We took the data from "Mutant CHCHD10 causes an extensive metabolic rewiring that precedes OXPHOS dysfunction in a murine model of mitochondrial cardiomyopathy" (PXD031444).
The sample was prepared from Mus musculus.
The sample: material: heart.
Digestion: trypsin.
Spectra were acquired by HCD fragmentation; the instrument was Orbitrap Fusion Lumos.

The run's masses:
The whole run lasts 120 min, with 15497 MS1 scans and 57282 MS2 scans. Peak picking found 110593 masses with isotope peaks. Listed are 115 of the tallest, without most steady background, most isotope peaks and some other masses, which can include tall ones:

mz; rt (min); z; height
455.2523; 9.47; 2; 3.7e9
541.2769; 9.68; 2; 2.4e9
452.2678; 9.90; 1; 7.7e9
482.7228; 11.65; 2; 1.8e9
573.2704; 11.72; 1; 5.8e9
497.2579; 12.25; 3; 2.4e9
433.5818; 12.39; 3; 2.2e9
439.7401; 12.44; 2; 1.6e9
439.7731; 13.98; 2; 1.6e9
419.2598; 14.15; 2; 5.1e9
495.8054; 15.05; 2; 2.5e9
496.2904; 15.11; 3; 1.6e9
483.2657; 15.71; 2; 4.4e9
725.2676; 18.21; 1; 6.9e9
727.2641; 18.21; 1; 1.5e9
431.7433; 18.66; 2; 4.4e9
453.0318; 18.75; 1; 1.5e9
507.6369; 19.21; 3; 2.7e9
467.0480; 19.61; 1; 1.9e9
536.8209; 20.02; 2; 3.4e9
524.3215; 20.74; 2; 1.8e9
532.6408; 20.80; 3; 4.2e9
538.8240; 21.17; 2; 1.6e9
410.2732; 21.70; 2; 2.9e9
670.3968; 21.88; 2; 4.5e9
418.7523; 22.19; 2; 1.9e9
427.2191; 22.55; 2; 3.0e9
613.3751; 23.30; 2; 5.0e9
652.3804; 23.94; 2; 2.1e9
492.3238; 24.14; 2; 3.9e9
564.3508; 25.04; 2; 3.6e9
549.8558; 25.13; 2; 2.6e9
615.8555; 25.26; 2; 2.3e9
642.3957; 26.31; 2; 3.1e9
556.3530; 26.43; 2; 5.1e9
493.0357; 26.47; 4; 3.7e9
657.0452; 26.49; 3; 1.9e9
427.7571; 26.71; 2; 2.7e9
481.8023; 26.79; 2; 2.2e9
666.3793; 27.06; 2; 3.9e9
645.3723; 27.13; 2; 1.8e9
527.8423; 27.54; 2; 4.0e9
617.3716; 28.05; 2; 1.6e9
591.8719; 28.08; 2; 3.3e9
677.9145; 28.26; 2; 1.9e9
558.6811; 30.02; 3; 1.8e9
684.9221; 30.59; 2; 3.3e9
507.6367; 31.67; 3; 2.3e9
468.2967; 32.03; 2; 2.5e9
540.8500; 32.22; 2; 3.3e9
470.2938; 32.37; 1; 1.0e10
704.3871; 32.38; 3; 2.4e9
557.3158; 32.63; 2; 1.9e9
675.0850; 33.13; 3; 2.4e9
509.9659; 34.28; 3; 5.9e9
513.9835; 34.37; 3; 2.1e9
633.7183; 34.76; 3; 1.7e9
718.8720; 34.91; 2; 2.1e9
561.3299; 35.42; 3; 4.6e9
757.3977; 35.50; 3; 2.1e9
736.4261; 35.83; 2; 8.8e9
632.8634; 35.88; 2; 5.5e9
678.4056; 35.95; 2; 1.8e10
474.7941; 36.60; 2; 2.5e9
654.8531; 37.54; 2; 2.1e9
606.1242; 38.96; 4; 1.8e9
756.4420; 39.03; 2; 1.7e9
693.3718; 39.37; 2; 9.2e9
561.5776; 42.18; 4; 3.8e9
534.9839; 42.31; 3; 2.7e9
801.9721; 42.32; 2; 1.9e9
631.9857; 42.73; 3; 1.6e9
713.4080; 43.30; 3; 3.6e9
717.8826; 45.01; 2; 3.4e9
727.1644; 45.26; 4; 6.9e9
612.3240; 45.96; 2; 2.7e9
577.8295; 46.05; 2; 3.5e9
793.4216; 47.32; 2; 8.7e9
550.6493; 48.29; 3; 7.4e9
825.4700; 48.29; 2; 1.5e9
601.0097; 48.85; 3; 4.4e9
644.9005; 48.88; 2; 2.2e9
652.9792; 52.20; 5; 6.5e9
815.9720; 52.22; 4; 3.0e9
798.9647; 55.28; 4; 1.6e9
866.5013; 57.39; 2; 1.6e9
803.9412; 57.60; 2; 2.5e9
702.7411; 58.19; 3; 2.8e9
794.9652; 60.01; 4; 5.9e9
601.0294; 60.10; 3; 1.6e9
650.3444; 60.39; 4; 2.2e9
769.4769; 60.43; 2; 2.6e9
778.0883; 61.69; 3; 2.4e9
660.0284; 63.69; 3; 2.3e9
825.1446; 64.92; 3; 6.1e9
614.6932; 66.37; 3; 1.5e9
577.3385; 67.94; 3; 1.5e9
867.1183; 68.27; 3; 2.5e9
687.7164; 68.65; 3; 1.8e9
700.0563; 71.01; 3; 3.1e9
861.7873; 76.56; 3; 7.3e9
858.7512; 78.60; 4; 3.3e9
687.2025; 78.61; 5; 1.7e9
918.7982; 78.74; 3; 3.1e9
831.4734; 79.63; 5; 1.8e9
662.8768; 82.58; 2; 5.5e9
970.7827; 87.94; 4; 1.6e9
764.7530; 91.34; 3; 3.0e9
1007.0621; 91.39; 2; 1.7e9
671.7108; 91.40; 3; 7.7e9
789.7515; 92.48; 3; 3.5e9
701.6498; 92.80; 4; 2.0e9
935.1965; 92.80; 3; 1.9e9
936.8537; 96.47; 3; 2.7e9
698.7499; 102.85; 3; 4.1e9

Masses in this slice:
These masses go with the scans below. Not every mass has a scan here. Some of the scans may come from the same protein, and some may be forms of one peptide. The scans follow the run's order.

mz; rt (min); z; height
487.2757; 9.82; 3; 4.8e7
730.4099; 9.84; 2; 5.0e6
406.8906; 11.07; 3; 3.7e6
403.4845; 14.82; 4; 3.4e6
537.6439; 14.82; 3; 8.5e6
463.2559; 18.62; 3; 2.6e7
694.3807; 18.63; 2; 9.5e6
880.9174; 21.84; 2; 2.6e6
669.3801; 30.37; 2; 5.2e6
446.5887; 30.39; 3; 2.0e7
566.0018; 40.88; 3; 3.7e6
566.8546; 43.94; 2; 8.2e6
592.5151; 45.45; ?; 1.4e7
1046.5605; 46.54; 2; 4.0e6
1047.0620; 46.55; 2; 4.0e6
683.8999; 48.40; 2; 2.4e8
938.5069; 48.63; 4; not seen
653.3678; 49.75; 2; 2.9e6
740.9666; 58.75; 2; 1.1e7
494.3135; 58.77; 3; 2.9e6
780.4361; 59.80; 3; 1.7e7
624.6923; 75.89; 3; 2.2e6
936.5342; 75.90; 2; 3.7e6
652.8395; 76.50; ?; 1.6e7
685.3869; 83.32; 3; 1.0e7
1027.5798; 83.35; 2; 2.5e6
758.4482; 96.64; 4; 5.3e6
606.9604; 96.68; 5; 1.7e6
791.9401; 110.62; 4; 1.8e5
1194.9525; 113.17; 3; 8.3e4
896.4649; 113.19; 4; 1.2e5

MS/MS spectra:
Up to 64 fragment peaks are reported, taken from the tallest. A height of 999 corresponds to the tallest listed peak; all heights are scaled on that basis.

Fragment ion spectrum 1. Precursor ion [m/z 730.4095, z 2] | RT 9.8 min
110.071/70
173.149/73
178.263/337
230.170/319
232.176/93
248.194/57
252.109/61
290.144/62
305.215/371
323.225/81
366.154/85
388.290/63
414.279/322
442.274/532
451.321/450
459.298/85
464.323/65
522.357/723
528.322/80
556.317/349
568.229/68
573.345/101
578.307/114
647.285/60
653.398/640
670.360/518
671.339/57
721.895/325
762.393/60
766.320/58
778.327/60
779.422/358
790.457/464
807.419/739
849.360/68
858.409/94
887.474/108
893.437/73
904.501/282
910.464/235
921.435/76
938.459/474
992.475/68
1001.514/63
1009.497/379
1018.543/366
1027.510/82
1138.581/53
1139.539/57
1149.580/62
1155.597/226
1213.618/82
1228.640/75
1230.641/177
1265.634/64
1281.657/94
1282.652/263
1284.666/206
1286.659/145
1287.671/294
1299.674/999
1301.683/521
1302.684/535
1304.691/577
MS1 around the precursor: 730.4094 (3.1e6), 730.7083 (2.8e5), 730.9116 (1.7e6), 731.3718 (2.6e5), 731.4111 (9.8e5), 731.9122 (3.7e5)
ID: (tmtpro)-HNNHMAK(tmtpro)
Match confidence: confident, 99%
Peak assignments: y(1) +K(tmtpro) = 451.32; y(2) +A = 522.36; y(3) +M = 653.40; y(4) +H = 790.46; y(5) +N = 904.50; y(6) +N = 1018.54; b(1) +(tmtpro)-H = 442.27; b(2) +N = 556.32; b(3) +N = 670.36; b(4) +H = 807.42; b(5) +M = 938.46; b(6) +A = 1009.50; y(5)-17 = 887.47; y(6)-17 = 1001.51; b(5)-17 = 921.44; b(6)-17 = 992.48; a(1) = 414.28; a(2) = 528.32; a(4) = 779.42; a(5) = 910.46; precursor-17^2+ = 721.90; NH internal = 252.11; NNH internal = 366.15; imm. H = 110.07; tag ion = 305.22

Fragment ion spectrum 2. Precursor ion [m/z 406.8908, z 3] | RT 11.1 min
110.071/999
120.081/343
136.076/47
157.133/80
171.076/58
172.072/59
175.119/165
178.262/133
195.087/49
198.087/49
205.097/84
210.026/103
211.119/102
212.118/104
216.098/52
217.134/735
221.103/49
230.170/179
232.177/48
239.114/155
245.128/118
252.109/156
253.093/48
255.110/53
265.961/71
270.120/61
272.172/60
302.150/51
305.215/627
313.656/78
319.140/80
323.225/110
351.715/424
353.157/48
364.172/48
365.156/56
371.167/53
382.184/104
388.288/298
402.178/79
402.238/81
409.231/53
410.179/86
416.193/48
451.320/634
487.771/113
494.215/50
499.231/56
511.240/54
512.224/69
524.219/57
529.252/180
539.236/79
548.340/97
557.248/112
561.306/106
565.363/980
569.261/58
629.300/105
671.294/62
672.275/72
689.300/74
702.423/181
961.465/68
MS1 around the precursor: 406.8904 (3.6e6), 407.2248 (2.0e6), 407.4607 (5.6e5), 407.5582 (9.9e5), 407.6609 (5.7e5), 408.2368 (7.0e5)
ID: PFGNTHNK(tmtpro)
Match confidence: confident, 99%
Peak assignments: y(1) +K(tmtpro) = 451.32; y(2) +N = 565.36; y(3) +H = 702.42; y(3)^2+ = 351.72; y(4)^2+ +T = 402.24; y(6)^2+ +GN = 487.77; y(7)^2+ +F = 561.31; b(2) +PF = 245.13; b(3) +G = 302.15; b(4) +N = 416.19; y(2)-17 = 548.34; b(5)-18 = 499.23; b(6)-17^2+ = 319.14; a(2) = 217.13; GN internal = 172.07; NT-18 internal = 198.09; FG internal = 205.10; TH-28 internal = 211.12; NT internal = 216.10; TH-18 internal = 221.10; TH internal = 239.11; HN internal = 252.11; NTH internal = 353.16; GNTH internal = 410.18; imm. H = 110.07; imm. F = 120.08; tag ion = 305.22

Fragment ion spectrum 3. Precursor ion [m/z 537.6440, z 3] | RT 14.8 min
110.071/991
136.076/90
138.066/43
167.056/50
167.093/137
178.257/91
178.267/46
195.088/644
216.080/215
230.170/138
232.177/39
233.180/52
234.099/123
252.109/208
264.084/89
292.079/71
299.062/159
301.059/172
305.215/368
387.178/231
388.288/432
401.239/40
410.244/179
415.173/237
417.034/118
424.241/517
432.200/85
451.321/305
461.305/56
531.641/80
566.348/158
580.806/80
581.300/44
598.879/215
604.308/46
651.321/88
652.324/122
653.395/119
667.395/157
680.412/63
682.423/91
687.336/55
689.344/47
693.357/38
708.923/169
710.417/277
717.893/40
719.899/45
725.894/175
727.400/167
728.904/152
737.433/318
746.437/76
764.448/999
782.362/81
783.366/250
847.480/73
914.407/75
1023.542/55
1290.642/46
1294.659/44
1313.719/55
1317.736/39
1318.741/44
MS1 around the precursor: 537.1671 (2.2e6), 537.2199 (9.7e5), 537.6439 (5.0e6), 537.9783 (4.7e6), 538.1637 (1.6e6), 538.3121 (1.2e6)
ID: HGGYK(tmtpro)PTDK(tmtpro)
Match confidence: confident, 99%
Peak assignments: y(1) +K(tmtpro) = 451.32; y(2) +D = 566.35; y(3) +T = 667.40; y(4) +P = 764.45; y(5)^2+ +K(tmtpro) = 598.88; y(6)^2+ +Y = 680.41; y(7)^2+ +G = 708.92; y(8)^2+ +G = 737.43; b(2) +HG = 195.09; b(3) +G = 252.11; b(4) +Y = 415.17; b(5) +K(tmtpro) = 847.48; b(5)^2+ = 424.24; b(8)^2+ +PTD = 580.81; y(4)-18 = 746.44; b(3)-18 = 234.10; a(2) = 167.09; a(4) = 387.18; precursor-18^3+ = 531.64; GYK(tmtpro) internal = 653.40; GGYK(tmtpro) internal = 710.42; imm. H = 110.07; imm. Y = 136.08; tag ion = 305.22

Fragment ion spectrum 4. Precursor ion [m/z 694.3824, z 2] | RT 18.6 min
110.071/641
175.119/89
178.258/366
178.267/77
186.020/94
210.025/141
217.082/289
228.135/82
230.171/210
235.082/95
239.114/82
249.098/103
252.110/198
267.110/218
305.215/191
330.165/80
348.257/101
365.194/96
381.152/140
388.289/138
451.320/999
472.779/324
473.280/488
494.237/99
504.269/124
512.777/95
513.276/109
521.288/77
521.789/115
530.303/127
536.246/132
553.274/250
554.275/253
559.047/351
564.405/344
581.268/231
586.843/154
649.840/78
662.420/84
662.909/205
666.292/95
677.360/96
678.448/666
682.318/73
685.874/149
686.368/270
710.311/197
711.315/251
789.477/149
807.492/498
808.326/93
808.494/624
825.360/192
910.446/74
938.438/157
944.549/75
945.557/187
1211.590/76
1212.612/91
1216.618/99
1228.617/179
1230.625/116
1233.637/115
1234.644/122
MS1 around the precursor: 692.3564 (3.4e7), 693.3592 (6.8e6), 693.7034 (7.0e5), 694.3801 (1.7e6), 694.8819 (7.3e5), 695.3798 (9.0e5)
ID: TDLNHENLK(tmtpro)
Match confidence: confident, 99%
Peak assignments: y(1) +K(tmtpro) = 451.32; y(2) +L = 564.41; y(3) +N = 678.45; y(4) +E = 807.49; y(5) +H = 944.55; y(5)^2+ = 472.78; b(2) +TD = 217.08; b(3) +L = 330.17; b(5) +NH = 581.27; b(6) +E = 710.31; y(4)-18 = 789.48; y(6)-17^2+ = 521.29; a(5) = 553.27; a(6) = 682.32; LNH internal = 365.19; NHE internal = 381.15; LNHE internal = 494.24; imm. H = 110.07; tag ion = 305.22

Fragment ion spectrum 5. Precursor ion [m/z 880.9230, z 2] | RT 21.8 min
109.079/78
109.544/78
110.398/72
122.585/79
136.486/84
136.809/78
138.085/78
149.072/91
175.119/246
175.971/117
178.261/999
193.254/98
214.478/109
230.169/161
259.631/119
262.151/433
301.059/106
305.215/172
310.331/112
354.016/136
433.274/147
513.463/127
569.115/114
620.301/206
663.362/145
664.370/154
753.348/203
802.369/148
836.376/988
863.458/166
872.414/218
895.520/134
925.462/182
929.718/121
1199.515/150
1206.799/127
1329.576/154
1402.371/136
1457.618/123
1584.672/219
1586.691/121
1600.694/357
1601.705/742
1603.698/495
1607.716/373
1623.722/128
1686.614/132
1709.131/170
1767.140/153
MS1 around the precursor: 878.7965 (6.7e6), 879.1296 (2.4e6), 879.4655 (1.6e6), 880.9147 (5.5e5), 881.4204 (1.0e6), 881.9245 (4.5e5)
ID: (tmtpro)-QETFDSETQESR
Match confidence: fairly confident, 90%
Peak assignments: y(1) +R = 175.12; y(2) +S = 262.15; y(5) +TQE = 620.30; y(7) +SE = 836.38; y(10) +TFD = 1199.52; b(1) +(tmtpro)-Q = 433.27; b(3) +ET = 663.36; b(5) +FD = 925.46; precursor-17^2+ = 872.41; tag ion = 305.22

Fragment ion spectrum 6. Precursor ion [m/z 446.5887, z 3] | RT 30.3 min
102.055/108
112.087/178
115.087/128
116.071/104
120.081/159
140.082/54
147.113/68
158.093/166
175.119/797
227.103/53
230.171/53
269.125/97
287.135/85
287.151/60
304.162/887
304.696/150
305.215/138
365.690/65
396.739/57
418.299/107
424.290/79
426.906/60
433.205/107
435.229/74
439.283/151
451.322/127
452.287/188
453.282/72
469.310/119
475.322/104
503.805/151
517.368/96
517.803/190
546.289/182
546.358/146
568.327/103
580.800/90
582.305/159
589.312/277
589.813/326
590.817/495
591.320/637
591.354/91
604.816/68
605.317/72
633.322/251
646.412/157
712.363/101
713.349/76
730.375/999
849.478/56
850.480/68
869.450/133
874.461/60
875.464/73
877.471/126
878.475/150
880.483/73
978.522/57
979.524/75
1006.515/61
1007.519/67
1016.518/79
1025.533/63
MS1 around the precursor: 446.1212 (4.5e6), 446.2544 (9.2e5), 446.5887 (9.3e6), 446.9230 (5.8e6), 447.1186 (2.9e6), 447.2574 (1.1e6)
ID: (tmtpro)-FRPSLEER
Match confidence: confident, 99%
Peak assignments: y(1) +R = 175.12; y(2) +E = 304.16; y(3) +E = 433.21; y(4) +L = 546.29; y(5) +S = 633.32; y(6) +P = 730.38; y(6)^2+ = 365.69; b(1) +(tmtpro)-F = 452.29; b(2)^2+ +R = 304.70; b(4)^2+ +PS = 396.74; b(5)^2+ +L = 453.28; b(6)^2+ +E = 517.80; y(1)-17 = 158.09; y(2)-17 = 287.14; y(6)-18 = 712.36; y(6)-17 = 713.35; y(7)-17 = 869.45; y(7)-17^2+ = 435.23; b(2)-17 = 591.35; a(1) = 424.29; imm. E = 102.06; imm. R-17 = 112.09; imm. F = 120.08; tag ion = 305.22

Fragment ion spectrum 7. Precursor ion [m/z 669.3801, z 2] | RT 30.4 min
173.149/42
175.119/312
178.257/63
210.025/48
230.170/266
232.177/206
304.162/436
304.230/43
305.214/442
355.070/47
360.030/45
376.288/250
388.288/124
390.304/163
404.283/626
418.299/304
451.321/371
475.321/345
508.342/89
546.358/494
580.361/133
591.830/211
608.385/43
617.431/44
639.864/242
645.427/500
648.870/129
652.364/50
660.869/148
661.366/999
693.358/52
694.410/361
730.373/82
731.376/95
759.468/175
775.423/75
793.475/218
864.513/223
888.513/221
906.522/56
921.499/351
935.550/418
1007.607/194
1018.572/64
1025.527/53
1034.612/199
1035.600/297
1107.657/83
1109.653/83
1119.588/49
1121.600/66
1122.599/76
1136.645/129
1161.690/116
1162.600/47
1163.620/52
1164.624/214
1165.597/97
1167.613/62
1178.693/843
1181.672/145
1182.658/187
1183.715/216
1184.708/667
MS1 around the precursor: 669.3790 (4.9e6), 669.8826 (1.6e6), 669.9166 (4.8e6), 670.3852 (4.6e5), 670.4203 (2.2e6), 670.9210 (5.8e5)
The same neutral mass as scan 6, in a different charge state and at about the same time. The peaks in common include scan 6's y(1), y(2) and y(6).
ID: (tmtpro)-FRPSLEER
Match confidence: fairly confident, 90%
Peak assignments: y(1) +R = 175.12; y(2) +E = 304.16; y(6) = 730.37; b(2) +(tmtpro)-FR = 608.39; precursor-17^2+ = 660.87; tag ion = 305.21

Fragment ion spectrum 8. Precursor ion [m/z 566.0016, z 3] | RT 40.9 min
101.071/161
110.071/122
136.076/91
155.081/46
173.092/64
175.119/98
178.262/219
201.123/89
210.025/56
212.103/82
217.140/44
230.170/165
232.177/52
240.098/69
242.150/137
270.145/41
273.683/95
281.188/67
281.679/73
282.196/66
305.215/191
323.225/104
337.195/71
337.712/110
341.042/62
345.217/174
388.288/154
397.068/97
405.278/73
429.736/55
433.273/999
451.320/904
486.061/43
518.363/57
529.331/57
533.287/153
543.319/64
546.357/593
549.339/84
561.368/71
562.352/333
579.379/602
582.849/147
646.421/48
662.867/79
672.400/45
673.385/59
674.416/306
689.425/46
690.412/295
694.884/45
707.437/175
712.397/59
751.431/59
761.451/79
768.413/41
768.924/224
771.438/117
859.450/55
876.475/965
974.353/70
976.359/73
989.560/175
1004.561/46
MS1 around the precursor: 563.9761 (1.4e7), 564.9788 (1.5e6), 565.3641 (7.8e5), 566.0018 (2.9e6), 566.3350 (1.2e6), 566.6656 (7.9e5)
ID: (tmtpro)-QLQSDLQQK(tmtpro)
Match confidence: confident, 99%
Peak assignments: y(1) +K(tmtpro) = 451.32; y(2) +Q = 579.38; y(3) +Q = 707.44; b(1) +(tmtpro)-Q = 433.27; b(2) +L = 546.36; b(3) +Q = 674.42; b(4) +S = 761.45; b(5) +D = 876.48; b(6) +L = 989.56; y(2)-18 = 561.37; y(2)-17 = 562.35; y(2)-17^2+ = 281.68; y(3)-18 = 689.43; y(3)-17 = 690.41; y(6)-18 = 1004.56; b(2)-17 = 529.33; b(5)-17 = 859.45; a(1) = 405.28; a(2) = 518.36; a(3) = 646.42; LQ internal = 242.15; imm. Q = 101.07; tag ion = 305.22

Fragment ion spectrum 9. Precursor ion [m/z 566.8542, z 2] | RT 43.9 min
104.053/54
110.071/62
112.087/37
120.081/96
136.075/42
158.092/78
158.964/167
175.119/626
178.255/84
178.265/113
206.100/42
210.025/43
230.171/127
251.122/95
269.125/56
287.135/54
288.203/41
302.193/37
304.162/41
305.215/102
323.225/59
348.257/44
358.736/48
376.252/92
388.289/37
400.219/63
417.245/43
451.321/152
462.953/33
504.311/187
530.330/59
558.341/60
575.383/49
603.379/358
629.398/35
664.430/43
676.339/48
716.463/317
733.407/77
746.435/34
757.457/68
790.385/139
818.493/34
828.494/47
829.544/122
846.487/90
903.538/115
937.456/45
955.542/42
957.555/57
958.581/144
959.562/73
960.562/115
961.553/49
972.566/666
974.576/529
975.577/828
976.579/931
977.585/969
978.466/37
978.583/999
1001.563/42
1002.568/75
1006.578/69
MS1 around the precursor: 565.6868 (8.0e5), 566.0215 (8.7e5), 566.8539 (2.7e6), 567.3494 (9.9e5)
ID: (tmtpro)-AQVLLER
Match confidence: confident, 99%
Peak assignments: y(1) +R = 175.12; y(2) +E = 304.16; y(3) +L = 417.25; y(4) +L = 530.33; y(5) +V = 629.40; y(6) +Q = 757.46; b(1) +(tmtpro)-A = 376.25; b(2) +Q = 504.31; b(3) +V = 603.38; b(4) +L = 716.46; b(5) +L = 829.54; b(6) +E = 958.58; y(1)-17 = 158.09; y(2)-17 = 287.14; y(3)-17 = 400.22; a(1) = 348.26; a(3) = 575.38; precursor-17^2+ = 558.34; imm. R-17 = 112.09; tag ion = 305.22

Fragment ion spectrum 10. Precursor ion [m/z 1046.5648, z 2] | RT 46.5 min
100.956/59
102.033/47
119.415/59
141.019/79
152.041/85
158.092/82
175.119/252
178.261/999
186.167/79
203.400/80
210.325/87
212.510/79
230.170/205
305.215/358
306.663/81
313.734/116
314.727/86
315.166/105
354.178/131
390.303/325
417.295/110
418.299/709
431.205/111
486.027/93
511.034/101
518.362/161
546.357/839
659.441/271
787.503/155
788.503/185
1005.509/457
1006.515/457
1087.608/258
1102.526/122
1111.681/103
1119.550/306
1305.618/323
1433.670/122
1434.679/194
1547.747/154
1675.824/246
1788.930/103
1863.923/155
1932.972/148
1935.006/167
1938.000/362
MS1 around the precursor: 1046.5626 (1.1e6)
ID: (tmtpro)-LQIQGENPGAQSVQYR
Match confidence: fairly confident, 90%
Peak assignments: y(1) +R = 175.12; y(9) = 1005.51; y(10) +N = 1119.55; y(12) +GE = 1305.62; y(13) +Q = 1433.67; b(1) +(tmtpro)-L = 418.30; b(2) +Q = 546.36; b(3) +I = 659.44; b(4) +Q = 787.50; b(7) +GEN = 1087.61; y(1)-17 = 158.09; y(10)-17 = 1102.53; a(1) = 390.30; a(2) = 518.36; QSV internal = 315.17; PGAQ internal = 354.18; tag ion = 305.22; y(9) M+1 = 1006.52; y(13) M+1 = 1434.68

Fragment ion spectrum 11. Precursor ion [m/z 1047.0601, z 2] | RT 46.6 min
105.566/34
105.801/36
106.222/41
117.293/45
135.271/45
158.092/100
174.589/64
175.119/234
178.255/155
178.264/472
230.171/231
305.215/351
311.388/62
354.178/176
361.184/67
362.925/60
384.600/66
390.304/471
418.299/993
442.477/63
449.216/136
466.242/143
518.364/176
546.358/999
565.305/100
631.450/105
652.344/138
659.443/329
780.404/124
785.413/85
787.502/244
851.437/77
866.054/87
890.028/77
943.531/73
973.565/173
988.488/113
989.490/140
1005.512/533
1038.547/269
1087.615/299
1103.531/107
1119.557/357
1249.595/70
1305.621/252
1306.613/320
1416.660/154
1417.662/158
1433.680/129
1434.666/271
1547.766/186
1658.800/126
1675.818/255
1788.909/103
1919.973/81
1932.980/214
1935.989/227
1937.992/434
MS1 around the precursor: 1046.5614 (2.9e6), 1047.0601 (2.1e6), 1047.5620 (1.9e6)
ID: (tmtpro)-LQIQGENPGAQSVQYR isolated at M+1
Match confidence: confident, 99%
Peak assignments: y(1) +R = 175.12; y(3) +QY = 466.24; y(4) +V = 565.31; y(5) +S = 652.34; y(6) +Q = 780.40; y(7) +A = 851.44; y(9) +PG = 1005.51; y(10) +N = 1119.56; y(12) +GE = 1305.62; y(13) +Q = 1433.68; b(1) +(tmtpro)-L = 418.30; b(2) +Q = 546.36; b(3) +I = 659.44; b(4) +Q = 787.50; b(6) +GE = 973.57; b(7) +N = 1087.62; y(1)-17 = 158.09; y(3)-17 = 449.22; y(9)-17 = 988.49; y(13)-17 = 1416.66; a(1) = 390.30; a(2) = 518.36; a(3) = 631.45; PGAQ internal = 354.18; tag ion = 305.22; y(9)-17 M+1 = 989.49; y(13)-17 M+1 = 1417.66

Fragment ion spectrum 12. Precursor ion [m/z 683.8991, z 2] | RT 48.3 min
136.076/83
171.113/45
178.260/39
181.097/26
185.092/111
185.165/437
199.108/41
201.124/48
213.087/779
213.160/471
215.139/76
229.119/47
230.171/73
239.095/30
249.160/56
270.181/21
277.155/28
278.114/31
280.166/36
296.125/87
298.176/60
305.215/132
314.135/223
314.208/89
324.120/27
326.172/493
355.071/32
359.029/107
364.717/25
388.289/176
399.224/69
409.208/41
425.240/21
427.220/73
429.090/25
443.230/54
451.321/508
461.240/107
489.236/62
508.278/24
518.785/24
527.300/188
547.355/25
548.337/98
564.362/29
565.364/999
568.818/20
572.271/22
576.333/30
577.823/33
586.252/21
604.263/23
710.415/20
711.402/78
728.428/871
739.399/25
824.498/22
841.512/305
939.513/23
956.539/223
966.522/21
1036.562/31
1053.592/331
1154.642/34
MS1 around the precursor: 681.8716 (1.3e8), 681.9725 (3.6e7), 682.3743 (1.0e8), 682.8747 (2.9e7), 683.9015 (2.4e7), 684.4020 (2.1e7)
ID: VLTPDLYNK(tmtpro)
Match confidence: confident, 99%
Peak assignments: y(1) +K(tmtpro) = 451.32; y(2) +N = 565.36; y(3) +Y = 728.43; y(4) +L = 841.51; y(5) +D = 956.54; y(6) +P = 1053.59; y(6)^2+ = 527.30; y(7) +T = 1154.64; y(7)^2+ = 577.82; b(2) +VL = 213.16; b(3) +T = 314.21; y(2)-18 = 547.36; y(2)-17 = 548.34; y(3)-18 = 710.42; y(3)-17 = 711.40; y(5)-17 = 939.51; y(6)-17 = 1036.56; y(6)-17^2+ = 518.79; y(7)-18^2+ = 568.82; b(5)-18 = 508.28; a(2) = 185.17; TP-28 internal = 171.11; TP-18 internal = 181.10; PD-28 internal = 185.09; TP internal = 199.11; DL-28 internal = 201.12; PD internal = 213.09; LT internal = 215.14; DL internal = 229.12; LY-28 internal = 249.16; LY internal = 277.16; YN internal = 278.11; TPD-18 internal = 296.13; TPD internal = 314.14; PDL internal = 326.17; LTPD internal = 427.22; PDLY internal = 489.24; imm. Y = 136.08; tag ion = 305.22

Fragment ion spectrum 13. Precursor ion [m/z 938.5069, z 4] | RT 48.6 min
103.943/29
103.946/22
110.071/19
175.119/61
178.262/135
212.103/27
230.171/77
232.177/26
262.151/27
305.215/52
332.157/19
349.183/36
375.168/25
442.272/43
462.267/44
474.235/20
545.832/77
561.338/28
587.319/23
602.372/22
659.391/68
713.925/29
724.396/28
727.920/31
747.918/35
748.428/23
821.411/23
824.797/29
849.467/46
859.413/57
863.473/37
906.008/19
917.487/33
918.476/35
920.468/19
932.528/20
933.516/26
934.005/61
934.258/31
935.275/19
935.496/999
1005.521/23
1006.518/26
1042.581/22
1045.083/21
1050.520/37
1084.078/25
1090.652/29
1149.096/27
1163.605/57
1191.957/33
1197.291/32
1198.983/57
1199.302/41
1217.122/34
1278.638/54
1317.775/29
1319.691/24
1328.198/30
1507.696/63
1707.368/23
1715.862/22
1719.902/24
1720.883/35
ID: (tmtpro)-HK(tmtpro)TDLNHENLK(tmtpro)GGDDLDPNYVLSSR isolated at M+1
Match confidence: confident, 99%
Peak assignments: y(1) +R = 175.12; y(2) +S = 262.15; y(3) +S = 349.18; y(4) +L = 462.27; y(5) +V = 561.34; y(6) +Y = 724.40; y(8) +PN = 935.50; y(9) +D = 1050.52; y(10) +L = 1163.61; y(11) +D = 1278.64; y(14) +GGD = 1507.70; y(17)^2+ +NLK(tmtpro) = 1084.08; y(19)^2+ +HE = 1217.12; b(1) +(tmtpro)-H = 442.27; b(4) +K(tmtpro)TD = 1090.65; b(4)^2+ = 545.83; b(5)^2+ +L = 602.37; b(6) +N = 1317.78; b(6)^2+ = 659.39; b(7)^2+ +H = 727.92; b(9)^2+ +EN = 849.47; b(10)^2+ +L = 906.01; b(14)^3+ = 824.80; y(3)-17 = 332.16; y(7)-17 = 821.41; y(8)-18 = 917.49; y(8)-17 = 918.48; precursor-17^4+ = 934.01; PN internal = 212.10; PNY internal = 375.17; PNYV internal = 474.24; PNYVL internal = 587.32; imm. H = 110.07; tag ion = 305.22; precursor-17^4+ M+1 = 934.26

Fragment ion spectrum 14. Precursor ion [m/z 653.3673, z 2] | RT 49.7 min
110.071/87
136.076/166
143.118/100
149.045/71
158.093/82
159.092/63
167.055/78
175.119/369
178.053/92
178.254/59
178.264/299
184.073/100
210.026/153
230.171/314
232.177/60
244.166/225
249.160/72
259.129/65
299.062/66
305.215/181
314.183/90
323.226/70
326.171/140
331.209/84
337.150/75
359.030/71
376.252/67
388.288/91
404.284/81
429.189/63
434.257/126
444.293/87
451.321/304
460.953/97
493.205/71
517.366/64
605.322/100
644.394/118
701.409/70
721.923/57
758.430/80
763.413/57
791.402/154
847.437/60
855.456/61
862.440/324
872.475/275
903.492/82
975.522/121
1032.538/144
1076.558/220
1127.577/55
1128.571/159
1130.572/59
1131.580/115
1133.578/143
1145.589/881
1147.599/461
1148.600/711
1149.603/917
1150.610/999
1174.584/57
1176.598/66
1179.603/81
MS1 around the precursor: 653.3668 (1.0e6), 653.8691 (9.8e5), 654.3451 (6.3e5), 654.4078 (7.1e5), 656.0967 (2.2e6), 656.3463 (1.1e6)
ID: (tmtpro)-ENGWAIGVR
Match confidence: confident, 99%
Peak assignments: y(1) +R = 175.12; y(3) +GV = 331.21; y(4) +I = 444.29; y(6) +WA = 701.41; y(7) +G = 758.43; y(8) +N = 872.48; b(1) +(tmtpro)-E = 434.26; b(3) +NG = 605.32; b(4) +W = 791.40; b(5) +A = 862.44; b(6) +I = 975.52; b(7) +G = 1032.54; y(1)-17 = 158.09; y(3)-17 = 314.18; y(8)-17 = 855.46; NGWA internal = 429.19; imm. W = 159.09; tag ion = 305.22

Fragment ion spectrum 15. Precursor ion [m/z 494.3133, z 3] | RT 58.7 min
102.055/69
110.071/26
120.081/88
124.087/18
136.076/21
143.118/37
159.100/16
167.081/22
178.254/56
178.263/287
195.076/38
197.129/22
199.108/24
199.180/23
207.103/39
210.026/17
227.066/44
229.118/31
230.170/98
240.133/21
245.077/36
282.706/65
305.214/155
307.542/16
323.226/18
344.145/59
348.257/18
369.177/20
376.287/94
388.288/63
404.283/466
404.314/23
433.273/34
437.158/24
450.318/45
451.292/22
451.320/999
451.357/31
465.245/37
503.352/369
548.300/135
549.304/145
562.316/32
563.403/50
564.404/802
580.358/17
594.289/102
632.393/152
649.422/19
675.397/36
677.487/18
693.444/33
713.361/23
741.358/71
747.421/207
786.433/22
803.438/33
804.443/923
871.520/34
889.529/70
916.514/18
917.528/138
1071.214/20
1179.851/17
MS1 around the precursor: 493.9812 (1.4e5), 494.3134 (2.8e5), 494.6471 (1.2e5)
ID: (tmtpro)-VVEDGILK(tmtpro)
Match confidence: confident, 99%
Peak assignments: y(1) +K(tmtpro) = 451.32; y(2) +L = 564.40; y(2)^2+ = 282.71; y(3) +I = 677.49; b(1) +(tmtpro)-V = 404.28; b(2) +V = 503.35; b(3) +E = 632.39; b(4) +D = 747.42; b(5) +G = 804.44; b(6) +I = 917.53; b(5)-18 = 786.43; a(1) = 376.29; a(6) = 889.53; ED-18 internal = 227.07; VE internal = 229.12; ED internal = 245.08; VED internal = 344.15; imm. E = 102.06; tag ion = 305.21

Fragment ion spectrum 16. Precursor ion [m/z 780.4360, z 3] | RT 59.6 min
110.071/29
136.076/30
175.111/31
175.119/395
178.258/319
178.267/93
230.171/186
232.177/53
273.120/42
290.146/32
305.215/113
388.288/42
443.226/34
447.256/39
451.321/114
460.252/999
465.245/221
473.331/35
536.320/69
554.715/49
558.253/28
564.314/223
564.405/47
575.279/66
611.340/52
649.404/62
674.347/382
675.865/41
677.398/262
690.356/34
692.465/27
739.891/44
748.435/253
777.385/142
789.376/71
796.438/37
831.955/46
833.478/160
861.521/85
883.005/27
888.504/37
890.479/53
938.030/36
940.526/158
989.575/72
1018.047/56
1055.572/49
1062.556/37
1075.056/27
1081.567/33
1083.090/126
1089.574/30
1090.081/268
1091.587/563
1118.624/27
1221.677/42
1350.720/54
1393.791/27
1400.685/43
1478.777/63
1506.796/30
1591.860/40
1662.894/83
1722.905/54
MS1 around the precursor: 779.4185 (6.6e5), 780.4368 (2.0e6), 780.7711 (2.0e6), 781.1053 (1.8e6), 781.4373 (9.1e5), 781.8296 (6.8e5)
ID: (tmtpro)-C(cam)VIALQEK(tmtpro)DVDGLDR
Match confidence: confident, 99%
Peak assignments: y(1) +R = 175.12; y(2) +D = 290.15; y(4) +GL = 460.25; y(5) +D = 575.28; y(6) +V = 674.35; y(7) +D = 789.38; y(8) +K(tmtpro) = 1221.68; y(8)^2+ = 611.34; y(9) +E = 1350.72; y(9)^2+ = 675.87; y(10) +Q = 1478.78; y(10)^2+ = 739.89; y(11) +L = 1591.86; y(11)^2+ = 796.44; y(12) +A = 1662.89; y(12)^2+ = 831.96; y(13)^2+ +I = 888.50; y(14)^2+ +V = 938.03; b(1) +(tmtpro)-C(cam) = 465.25; b(2) +V = 564.31; b(3) +I = 677.40; b(4) +A = 748.44; b(5) +L = 861.52; b(6) +Q = 989.58; b(7) +E = 1118.62; b(9)^2+ +K(tmtpro)D = 833.48; b(10)^2+ +V = 883.01; b(11)^2+ +D = 940.53; b(14)^2+ +GLD = 1083.09; y(2)-17 = 273.12; y(4)-17 = 443.23; y(5)-17 = 558.25; a(2) = 536.32; a(3) = 649.40; tag ion = 305.22

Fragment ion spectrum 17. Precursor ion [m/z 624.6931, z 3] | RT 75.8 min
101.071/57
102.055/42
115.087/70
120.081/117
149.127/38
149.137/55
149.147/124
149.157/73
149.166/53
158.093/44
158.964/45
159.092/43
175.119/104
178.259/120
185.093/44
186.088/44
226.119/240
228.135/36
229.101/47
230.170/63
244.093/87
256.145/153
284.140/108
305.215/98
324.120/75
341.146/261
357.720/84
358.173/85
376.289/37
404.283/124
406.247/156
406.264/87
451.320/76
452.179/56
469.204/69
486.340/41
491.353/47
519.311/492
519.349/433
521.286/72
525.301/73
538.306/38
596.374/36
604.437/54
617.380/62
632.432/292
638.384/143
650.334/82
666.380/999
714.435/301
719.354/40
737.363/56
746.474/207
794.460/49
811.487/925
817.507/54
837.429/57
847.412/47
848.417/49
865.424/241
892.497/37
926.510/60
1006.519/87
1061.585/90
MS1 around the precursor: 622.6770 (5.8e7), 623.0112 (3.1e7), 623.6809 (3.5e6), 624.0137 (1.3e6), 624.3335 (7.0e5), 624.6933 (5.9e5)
ID: (tmtpro)-TLINAEDPPMIVVR
Match confidence: confident, 99%
Peak assignments: y(1) +R = 175.12; y(4) +IVV = 486.34; y(5) +M = 617.38; y(6) +P = 714.44; y(6)^2+ = 357.72; y(7) +P = 811.49; y(7)^2+ = 406.25; y(8) +D = 926.51; b(1) +(tmtpro)-T = 406.26; b(2) +L = 519.35; b(3) +I = 632.43; b(4) +N = 746.47; b(5) +A = 817.51; b(7) +ED = 1061.59; y(1)-17 = 158.09; y(7)-17 = 794.46; a(2) = 491.35; a(3) = 604.44; PPMIV internal = 538.31; imm. E = 102.06; tag ion = 305.22

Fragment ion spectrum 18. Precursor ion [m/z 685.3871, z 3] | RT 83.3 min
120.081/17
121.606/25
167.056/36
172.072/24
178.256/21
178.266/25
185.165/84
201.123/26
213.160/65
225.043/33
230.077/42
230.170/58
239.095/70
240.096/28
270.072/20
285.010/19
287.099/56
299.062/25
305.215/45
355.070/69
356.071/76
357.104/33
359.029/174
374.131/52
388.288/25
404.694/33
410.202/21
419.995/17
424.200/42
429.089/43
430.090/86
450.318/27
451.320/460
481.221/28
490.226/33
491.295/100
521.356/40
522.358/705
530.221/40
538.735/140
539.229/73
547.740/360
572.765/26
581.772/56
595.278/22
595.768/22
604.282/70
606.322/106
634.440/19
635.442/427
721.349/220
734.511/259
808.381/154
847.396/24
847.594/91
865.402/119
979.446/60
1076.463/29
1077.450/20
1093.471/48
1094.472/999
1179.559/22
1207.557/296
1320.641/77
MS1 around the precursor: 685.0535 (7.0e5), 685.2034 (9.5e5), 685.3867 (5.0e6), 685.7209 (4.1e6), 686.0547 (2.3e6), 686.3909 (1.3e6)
ID: (tmtpro)-WDDSGNDIIVLAK(tmtpro)
Match confidence: confident, 99%
Peak assignments: y(1) +K(tmtpro) = 451.32; y(2) +A = 522.36; y(3) +L = 635.44; y(4) +V = 734.51; y(5) +I = 847.59; b(1) +(tmtpro)-W = 491.30; b(2) +D = 606.32; b(3) +D = 721.35; b(4) +S = 808.38; b(5) +G = 865.40; b(6) +N = 979.45; b(7) +D = 1094.47; b(8) +I = 1207.56; b(9) +I = 1320.64; b(5)-18 = 847.40; b(7)-18 = 1076.46; b(7)-17 = 1077.45; a(8) = 1179.56; GN internal = 172.07; IV-28 internal = 185.17; IV internal = 213.16; ND internal = 230.08; GND internal = 287.10; DSGN internal = 374.13; tag ion = 305.22

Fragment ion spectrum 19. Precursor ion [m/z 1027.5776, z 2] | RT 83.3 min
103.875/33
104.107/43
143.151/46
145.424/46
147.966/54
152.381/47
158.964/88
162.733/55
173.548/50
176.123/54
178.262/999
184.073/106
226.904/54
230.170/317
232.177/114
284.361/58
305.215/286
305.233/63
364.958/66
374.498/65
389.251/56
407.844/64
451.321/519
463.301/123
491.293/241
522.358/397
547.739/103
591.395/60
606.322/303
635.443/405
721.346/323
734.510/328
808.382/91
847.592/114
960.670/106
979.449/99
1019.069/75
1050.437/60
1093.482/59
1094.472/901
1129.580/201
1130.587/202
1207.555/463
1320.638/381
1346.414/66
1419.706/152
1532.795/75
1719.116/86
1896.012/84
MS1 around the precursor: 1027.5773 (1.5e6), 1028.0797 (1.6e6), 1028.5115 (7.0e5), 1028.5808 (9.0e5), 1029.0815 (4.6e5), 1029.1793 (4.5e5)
The same neutral mass as scan 18, at another charge and at about the same time. Shared peaks include that scan's b(7), b(8), b(9), y(1), y(2), y(3), y(4) and y(5).
ID: (tmtpro)-WDDSGNDIIVLAK(tmtpro)
Match confidence: confident, 99%
Peak assignments: y(1) +K(tmtpro) = 451.32; y(2) +A = 522.36; y(3) +L = 635.44; y(4) +V = 734.51; y(5) +I = 847.59; y(6) +I = 960.67; b(1) +(tmtpro)-W = 491.29; b(2) +D = 606.32; b(3) +D = 721.35; b(4) +S = 808.38; b(6) +GN = 979.45; b(7) +D = 1094.47; b(8) +I = 1207.56; b(9) +I = 1320.64; b(10) +V = 1419.71; b(11) +L = 1532.80; a(1) = 463.30; precursor-17^2+ = 1019.07; tag ion = 305.22

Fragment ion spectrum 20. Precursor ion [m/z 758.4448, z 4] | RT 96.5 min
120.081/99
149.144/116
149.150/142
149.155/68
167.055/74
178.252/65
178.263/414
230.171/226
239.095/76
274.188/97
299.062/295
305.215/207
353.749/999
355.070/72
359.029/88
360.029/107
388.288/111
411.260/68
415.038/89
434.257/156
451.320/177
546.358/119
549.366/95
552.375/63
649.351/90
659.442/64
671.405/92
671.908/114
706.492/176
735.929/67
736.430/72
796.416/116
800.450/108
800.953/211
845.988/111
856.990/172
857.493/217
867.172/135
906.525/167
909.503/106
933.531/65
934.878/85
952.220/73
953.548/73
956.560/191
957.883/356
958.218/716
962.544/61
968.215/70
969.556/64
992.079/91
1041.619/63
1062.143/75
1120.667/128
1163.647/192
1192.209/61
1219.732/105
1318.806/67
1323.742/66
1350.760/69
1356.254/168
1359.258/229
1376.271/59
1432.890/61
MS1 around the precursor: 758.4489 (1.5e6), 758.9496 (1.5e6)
ID: (tmtpro)-ESQFLK(tmtpro)EELVVAVEDVRK(tmtpro)
Match confidence: confident, 99%
Peak assignments: y(1) +K(tmtpro) = 451.32; y(3) +VR = 706.49; y(3)^2+ = 353.75; y(4)^2+ +D = 411.26; y(7) +AVE = 1120.67; y(8) +V = 1219.73; y(9) +V = 1318.81; b(1) +(tmtpro)-E = 434.26; b(3) +SQ = 649.35; b(4) +F = 796.42; b(5) +L = 909.50; b(6)^2+ +K(tmtpro) = 671.41; b(7)^2+ +E = 735.93; b(8)^2+ +E = 800.45; b(9)^2+ +L = 856.99; b(10)^2+ +V = 906.53; y(5)-17 = 933.53; imm. F = 120.08; tag ion = 305.22; b(6)^2+ M+1 = 671.91; b(7)^2+ M+1 = 736.43; b(9)^2+ M+1 = 857.49

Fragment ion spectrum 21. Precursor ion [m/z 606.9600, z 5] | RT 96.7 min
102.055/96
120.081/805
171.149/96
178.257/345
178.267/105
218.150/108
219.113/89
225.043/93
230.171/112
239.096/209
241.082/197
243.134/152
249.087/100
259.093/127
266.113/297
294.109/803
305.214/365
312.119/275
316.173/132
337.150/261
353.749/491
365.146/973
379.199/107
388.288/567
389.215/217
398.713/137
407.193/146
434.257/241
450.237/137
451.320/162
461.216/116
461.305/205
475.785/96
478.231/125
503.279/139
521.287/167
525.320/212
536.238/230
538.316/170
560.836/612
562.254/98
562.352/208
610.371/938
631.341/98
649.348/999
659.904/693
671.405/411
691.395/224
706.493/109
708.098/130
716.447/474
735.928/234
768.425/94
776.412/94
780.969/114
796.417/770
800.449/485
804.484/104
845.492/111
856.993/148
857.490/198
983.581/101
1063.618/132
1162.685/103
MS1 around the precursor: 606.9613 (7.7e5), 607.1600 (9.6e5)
The same neutral mass as scan 20, at another charge and at about the same time. Shared peaks include that scan's b(4), b(6)^2+, b(7)^2+, b(8)^2+, b(9)^2+, y(1), y(3) and y(3)^2+.
ID: (tmtpro)-ESQFLK(tmtpro)EELVVAVEDVRK(tmtpro)
Match confidence: confident, 99%
Peak assignments: y(1) +K(tmtpro) = 451.32; y(3) +VR = 706.49; y(3)^2+ = 353.75; y(5)^2+ +ED = 475.79; y(6)^2+ +V = 525.32; y(7)^2+ +A = 560.84; y(8)^2+ +V = 610.37; y(9)^2+ +V = 659.90; y(10)^2+ +L = 716.45; y(11)^2+ +E = 780.97; y(12)^2+ +E = 845.49; y(13)^3+ +K(tmtpro) = 708.10; b(1) +(tmtpro)-E = 434.26; b(2) +S = 521.29; b(3) +Q = 649.35; b(4) +F = 796.42; b(6)^2+ +LK(tmtpro) = 671.41; b(7)^2+ +E = 735.93; b(8)^2+ +E = 800.45; b(9)^2+ +L = 856.99; y(4)-17 = 804.48; b(2)-18 = 503.28; b(3)-18 = 631.34; a(4) = 768.43; EE-18 internal = 241.08; EL internal = 243.13; EE internal = 259.09; K(tmtpro)E internal = 562.35; K(tmtpro)EE internal = 691.40; imm. E = 102.06; imm. F = 120.08; tag ion = 305.21; b(9)^2+ M+1 = 857.49

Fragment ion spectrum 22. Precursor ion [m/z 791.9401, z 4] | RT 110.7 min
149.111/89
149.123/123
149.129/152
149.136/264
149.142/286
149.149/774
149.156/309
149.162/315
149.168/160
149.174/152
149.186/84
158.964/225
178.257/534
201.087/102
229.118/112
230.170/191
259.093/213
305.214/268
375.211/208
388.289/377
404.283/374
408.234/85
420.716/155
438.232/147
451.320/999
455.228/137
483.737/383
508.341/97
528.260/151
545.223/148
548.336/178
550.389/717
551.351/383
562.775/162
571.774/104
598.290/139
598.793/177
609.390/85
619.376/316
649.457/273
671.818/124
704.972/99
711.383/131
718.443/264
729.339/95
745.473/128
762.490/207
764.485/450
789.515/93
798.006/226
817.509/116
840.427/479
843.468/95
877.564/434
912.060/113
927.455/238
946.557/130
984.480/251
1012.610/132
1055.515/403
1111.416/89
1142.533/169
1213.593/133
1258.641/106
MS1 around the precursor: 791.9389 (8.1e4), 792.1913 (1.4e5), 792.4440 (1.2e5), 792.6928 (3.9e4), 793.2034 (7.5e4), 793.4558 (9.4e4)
ID: (tmtpro)-VFC(cam)ESGASAEEVADK(tmtpro)VLDVVK(tmtpro)
Match confidence: confident, 99%
Peak assignments: y(1) +K(tmtpro) = 451.32; y(2) +V = 550.39; y(3) +V = 649.46; y(4) +D = 764.49; y(5) +L = 877.56; y(7)^2+ +K(tmtpro)V = 704.97; y(8)^2+ +D = 762.49; y(9)^2+ +A = 798.01; y(11)^2+ +EV = 912.06; b(1) +(tmtpro)-V = 404.28; b(2) +F = 551.35; b(3) +C(cam) = 711.38; b(4) +E = 840.43; b(5) +S = 927.46; b(6) +G = 984.48; b(7) +A = 1055.52; b(9) +SA = 1213.59; b(18)^2+ = 1258.64; AE internal = 201.09; EV internal = 229.12; EE internal = 259.09; DK(tmtpro) internal = 548.34; ADK(tmtpro) internal = 619.38; VADK(tmtpro) internal = 718.44; tag ion = 305.21

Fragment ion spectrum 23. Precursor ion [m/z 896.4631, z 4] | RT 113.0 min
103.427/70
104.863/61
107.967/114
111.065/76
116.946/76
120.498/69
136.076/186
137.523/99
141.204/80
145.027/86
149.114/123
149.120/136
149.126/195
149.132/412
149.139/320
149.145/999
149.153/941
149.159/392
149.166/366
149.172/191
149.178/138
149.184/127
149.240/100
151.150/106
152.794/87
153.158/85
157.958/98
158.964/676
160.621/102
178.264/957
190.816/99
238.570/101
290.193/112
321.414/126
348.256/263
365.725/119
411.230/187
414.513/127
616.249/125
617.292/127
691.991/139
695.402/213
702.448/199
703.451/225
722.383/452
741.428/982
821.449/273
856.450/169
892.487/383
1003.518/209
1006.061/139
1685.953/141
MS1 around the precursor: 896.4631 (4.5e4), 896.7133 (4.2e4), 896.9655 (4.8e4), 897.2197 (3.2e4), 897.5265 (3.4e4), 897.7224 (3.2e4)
ID: (tmtpro)-TVGC(cam)VAGDEESYTVFK(tmtpro)DLFDPIIQDR
Match confidence: fairly confident, 90%
Peak assignments: y(6) = 741.43; y(7) +D = 856.45; y(8) +F = 1003.52; y(14)^2+ = 1006.06; b(4) = 722.38; b(5) +V = 821.45; b(6) +A = 892.49; FK(tmtpro)D internal = 695.40; imm. Y = 136.08

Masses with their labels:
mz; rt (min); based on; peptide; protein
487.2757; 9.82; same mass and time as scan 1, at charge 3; (tmtpro)-HNNHMAK(tmtpro); Ckm (or a close relative)
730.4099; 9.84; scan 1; (tmtpro)-HNNHMAK(tmtpro); Ckm (or a close relative)
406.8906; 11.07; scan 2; PFGNTHNK(tmtpro); Ckm
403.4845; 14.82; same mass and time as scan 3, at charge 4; HGGYK(tmtpro)PTDK(tmtpro); Ckm
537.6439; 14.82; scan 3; HGGYK(tmtpro)PTDK(tmtpro); Ckm
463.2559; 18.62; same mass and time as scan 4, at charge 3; TDLNHENLK(tmtpro); Ckm
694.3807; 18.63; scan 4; TDLNHENLK(tmtpro); Ckm
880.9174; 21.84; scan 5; (tmtpro)-QETFDSETQESR; Cacnb2
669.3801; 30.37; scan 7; (tmtpro)-FRPSLEER; Ctnna1 (or a close relative)
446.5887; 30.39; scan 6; (tmtpro)-FRPSLEER; Ctnna1 (or a close relative)
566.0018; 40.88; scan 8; (tmtpro)-QLQSDLQQK(tmtpro); Iqgap1
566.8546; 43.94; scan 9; (tmtpro)-AQVLLER; Thnsl1
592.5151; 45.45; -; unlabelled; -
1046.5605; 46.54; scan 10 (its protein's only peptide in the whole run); (tmtpro)-LQIQGENPGAQSVQYR; Ucp3 (rests on one peptide)
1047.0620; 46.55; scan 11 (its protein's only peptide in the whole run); (tmtpro)-LQIQGENPGAQSVQYR isolated at M+1; Ucp3 (rests on one peptide)
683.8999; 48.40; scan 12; VLTPDLYNK(tmtpro); Ckm
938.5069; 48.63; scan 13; (tmtpro)-HK(tmtpro)TDLNHENLK(tmtpro)GGDDLDPNYVLSSR isolated at M+1; Ckm
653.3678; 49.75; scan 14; (tmtpro)-ENGWAIGVR; Thnsl1
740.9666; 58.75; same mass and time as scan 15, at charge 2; (tmtpro)-VVEDGILK(tmtpro); Ctnna1
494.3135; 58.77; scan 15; (tmtpro)-VVEDGILK(tmtpro); Ctnna1
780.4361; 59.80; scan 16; (tmtpro)-C(cam)VIALQEK(tmtpro)DVDGLDR; Ctnna1
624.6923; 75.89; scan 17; (tmtpro)-TLINAEDPPMIVVR; Iqgap1
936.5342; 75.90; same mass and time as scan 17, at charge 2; (tmtpro)-TLINAEDPPMIVVR; Iqgap1
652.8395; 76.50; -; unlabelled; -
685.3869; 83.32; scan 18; (tmtpro)-WDDSGNDIIVLAK(tmtpro); Ctnna1 (or a close relative)
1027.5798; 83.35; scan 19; (tmtpro)-WDDSGNDIIVLAK(tmtpro); Ctnna1 (or a close relative)
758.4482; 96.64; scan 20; (tmtpro)-ESQFLK(tmtpro)EELVVAVEDVRK(tmtpro); Ctnna1
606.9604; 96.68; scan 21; (tmtpro)-ESQFLK(tmtpro)EELVVAVEDVRK(tmtpro); Ctnna1
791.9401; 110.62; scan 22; (tmtpro)-VFC(cam)ESGASAEEVADK(tmtpro)VLDVVK(tmtpro); Thnsl1
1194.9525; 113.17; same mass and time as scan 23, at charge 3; (tmtpro)-TVGC(cam)VAGDEESYTVFK(tmtpro)DLFDPIIQDR; Ckm
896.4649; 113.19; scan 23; (tmtpro)-TVGC(cam)VAGDEESYTVFK(tmtpro)DLFDPIIQDR; Ckm

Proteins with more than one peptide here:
- Scans 1, 2, 3, 4, 12, 13 and 23: 7 peptides of Creatine kinase M-type (Ckm, P07310). These scans cover residues 2-9, 26-41 and 71-130 of its 381 residues. 1 of the peptides could also come from a close relative.
- Scans 6, 7, 15, 16, 18, 19, 20 and 21: 5 peptides of Catenin alpha-1 (Ctnna1, P26231). These scans cover residues 82-99, 156-163, 301-308, 526-540 and 705-717 of its 906 residues. 2 of the peptides could also come from a close relative.
- Scans 8 and 17: 2 peptides of Ras GTPase-activating-like protein IQGAP1 (Iqgap1, Q9JKF1). These scans cover residues 349-357 and 857-870 of its 1657 residues.
- Scans 9, 14 and 22: 3 peptides of Threonine synthase-like 1 (Thnsl1, Q8BH55). These scans cover residues 201-221, 292-298 and 426-434 of its 747 residues.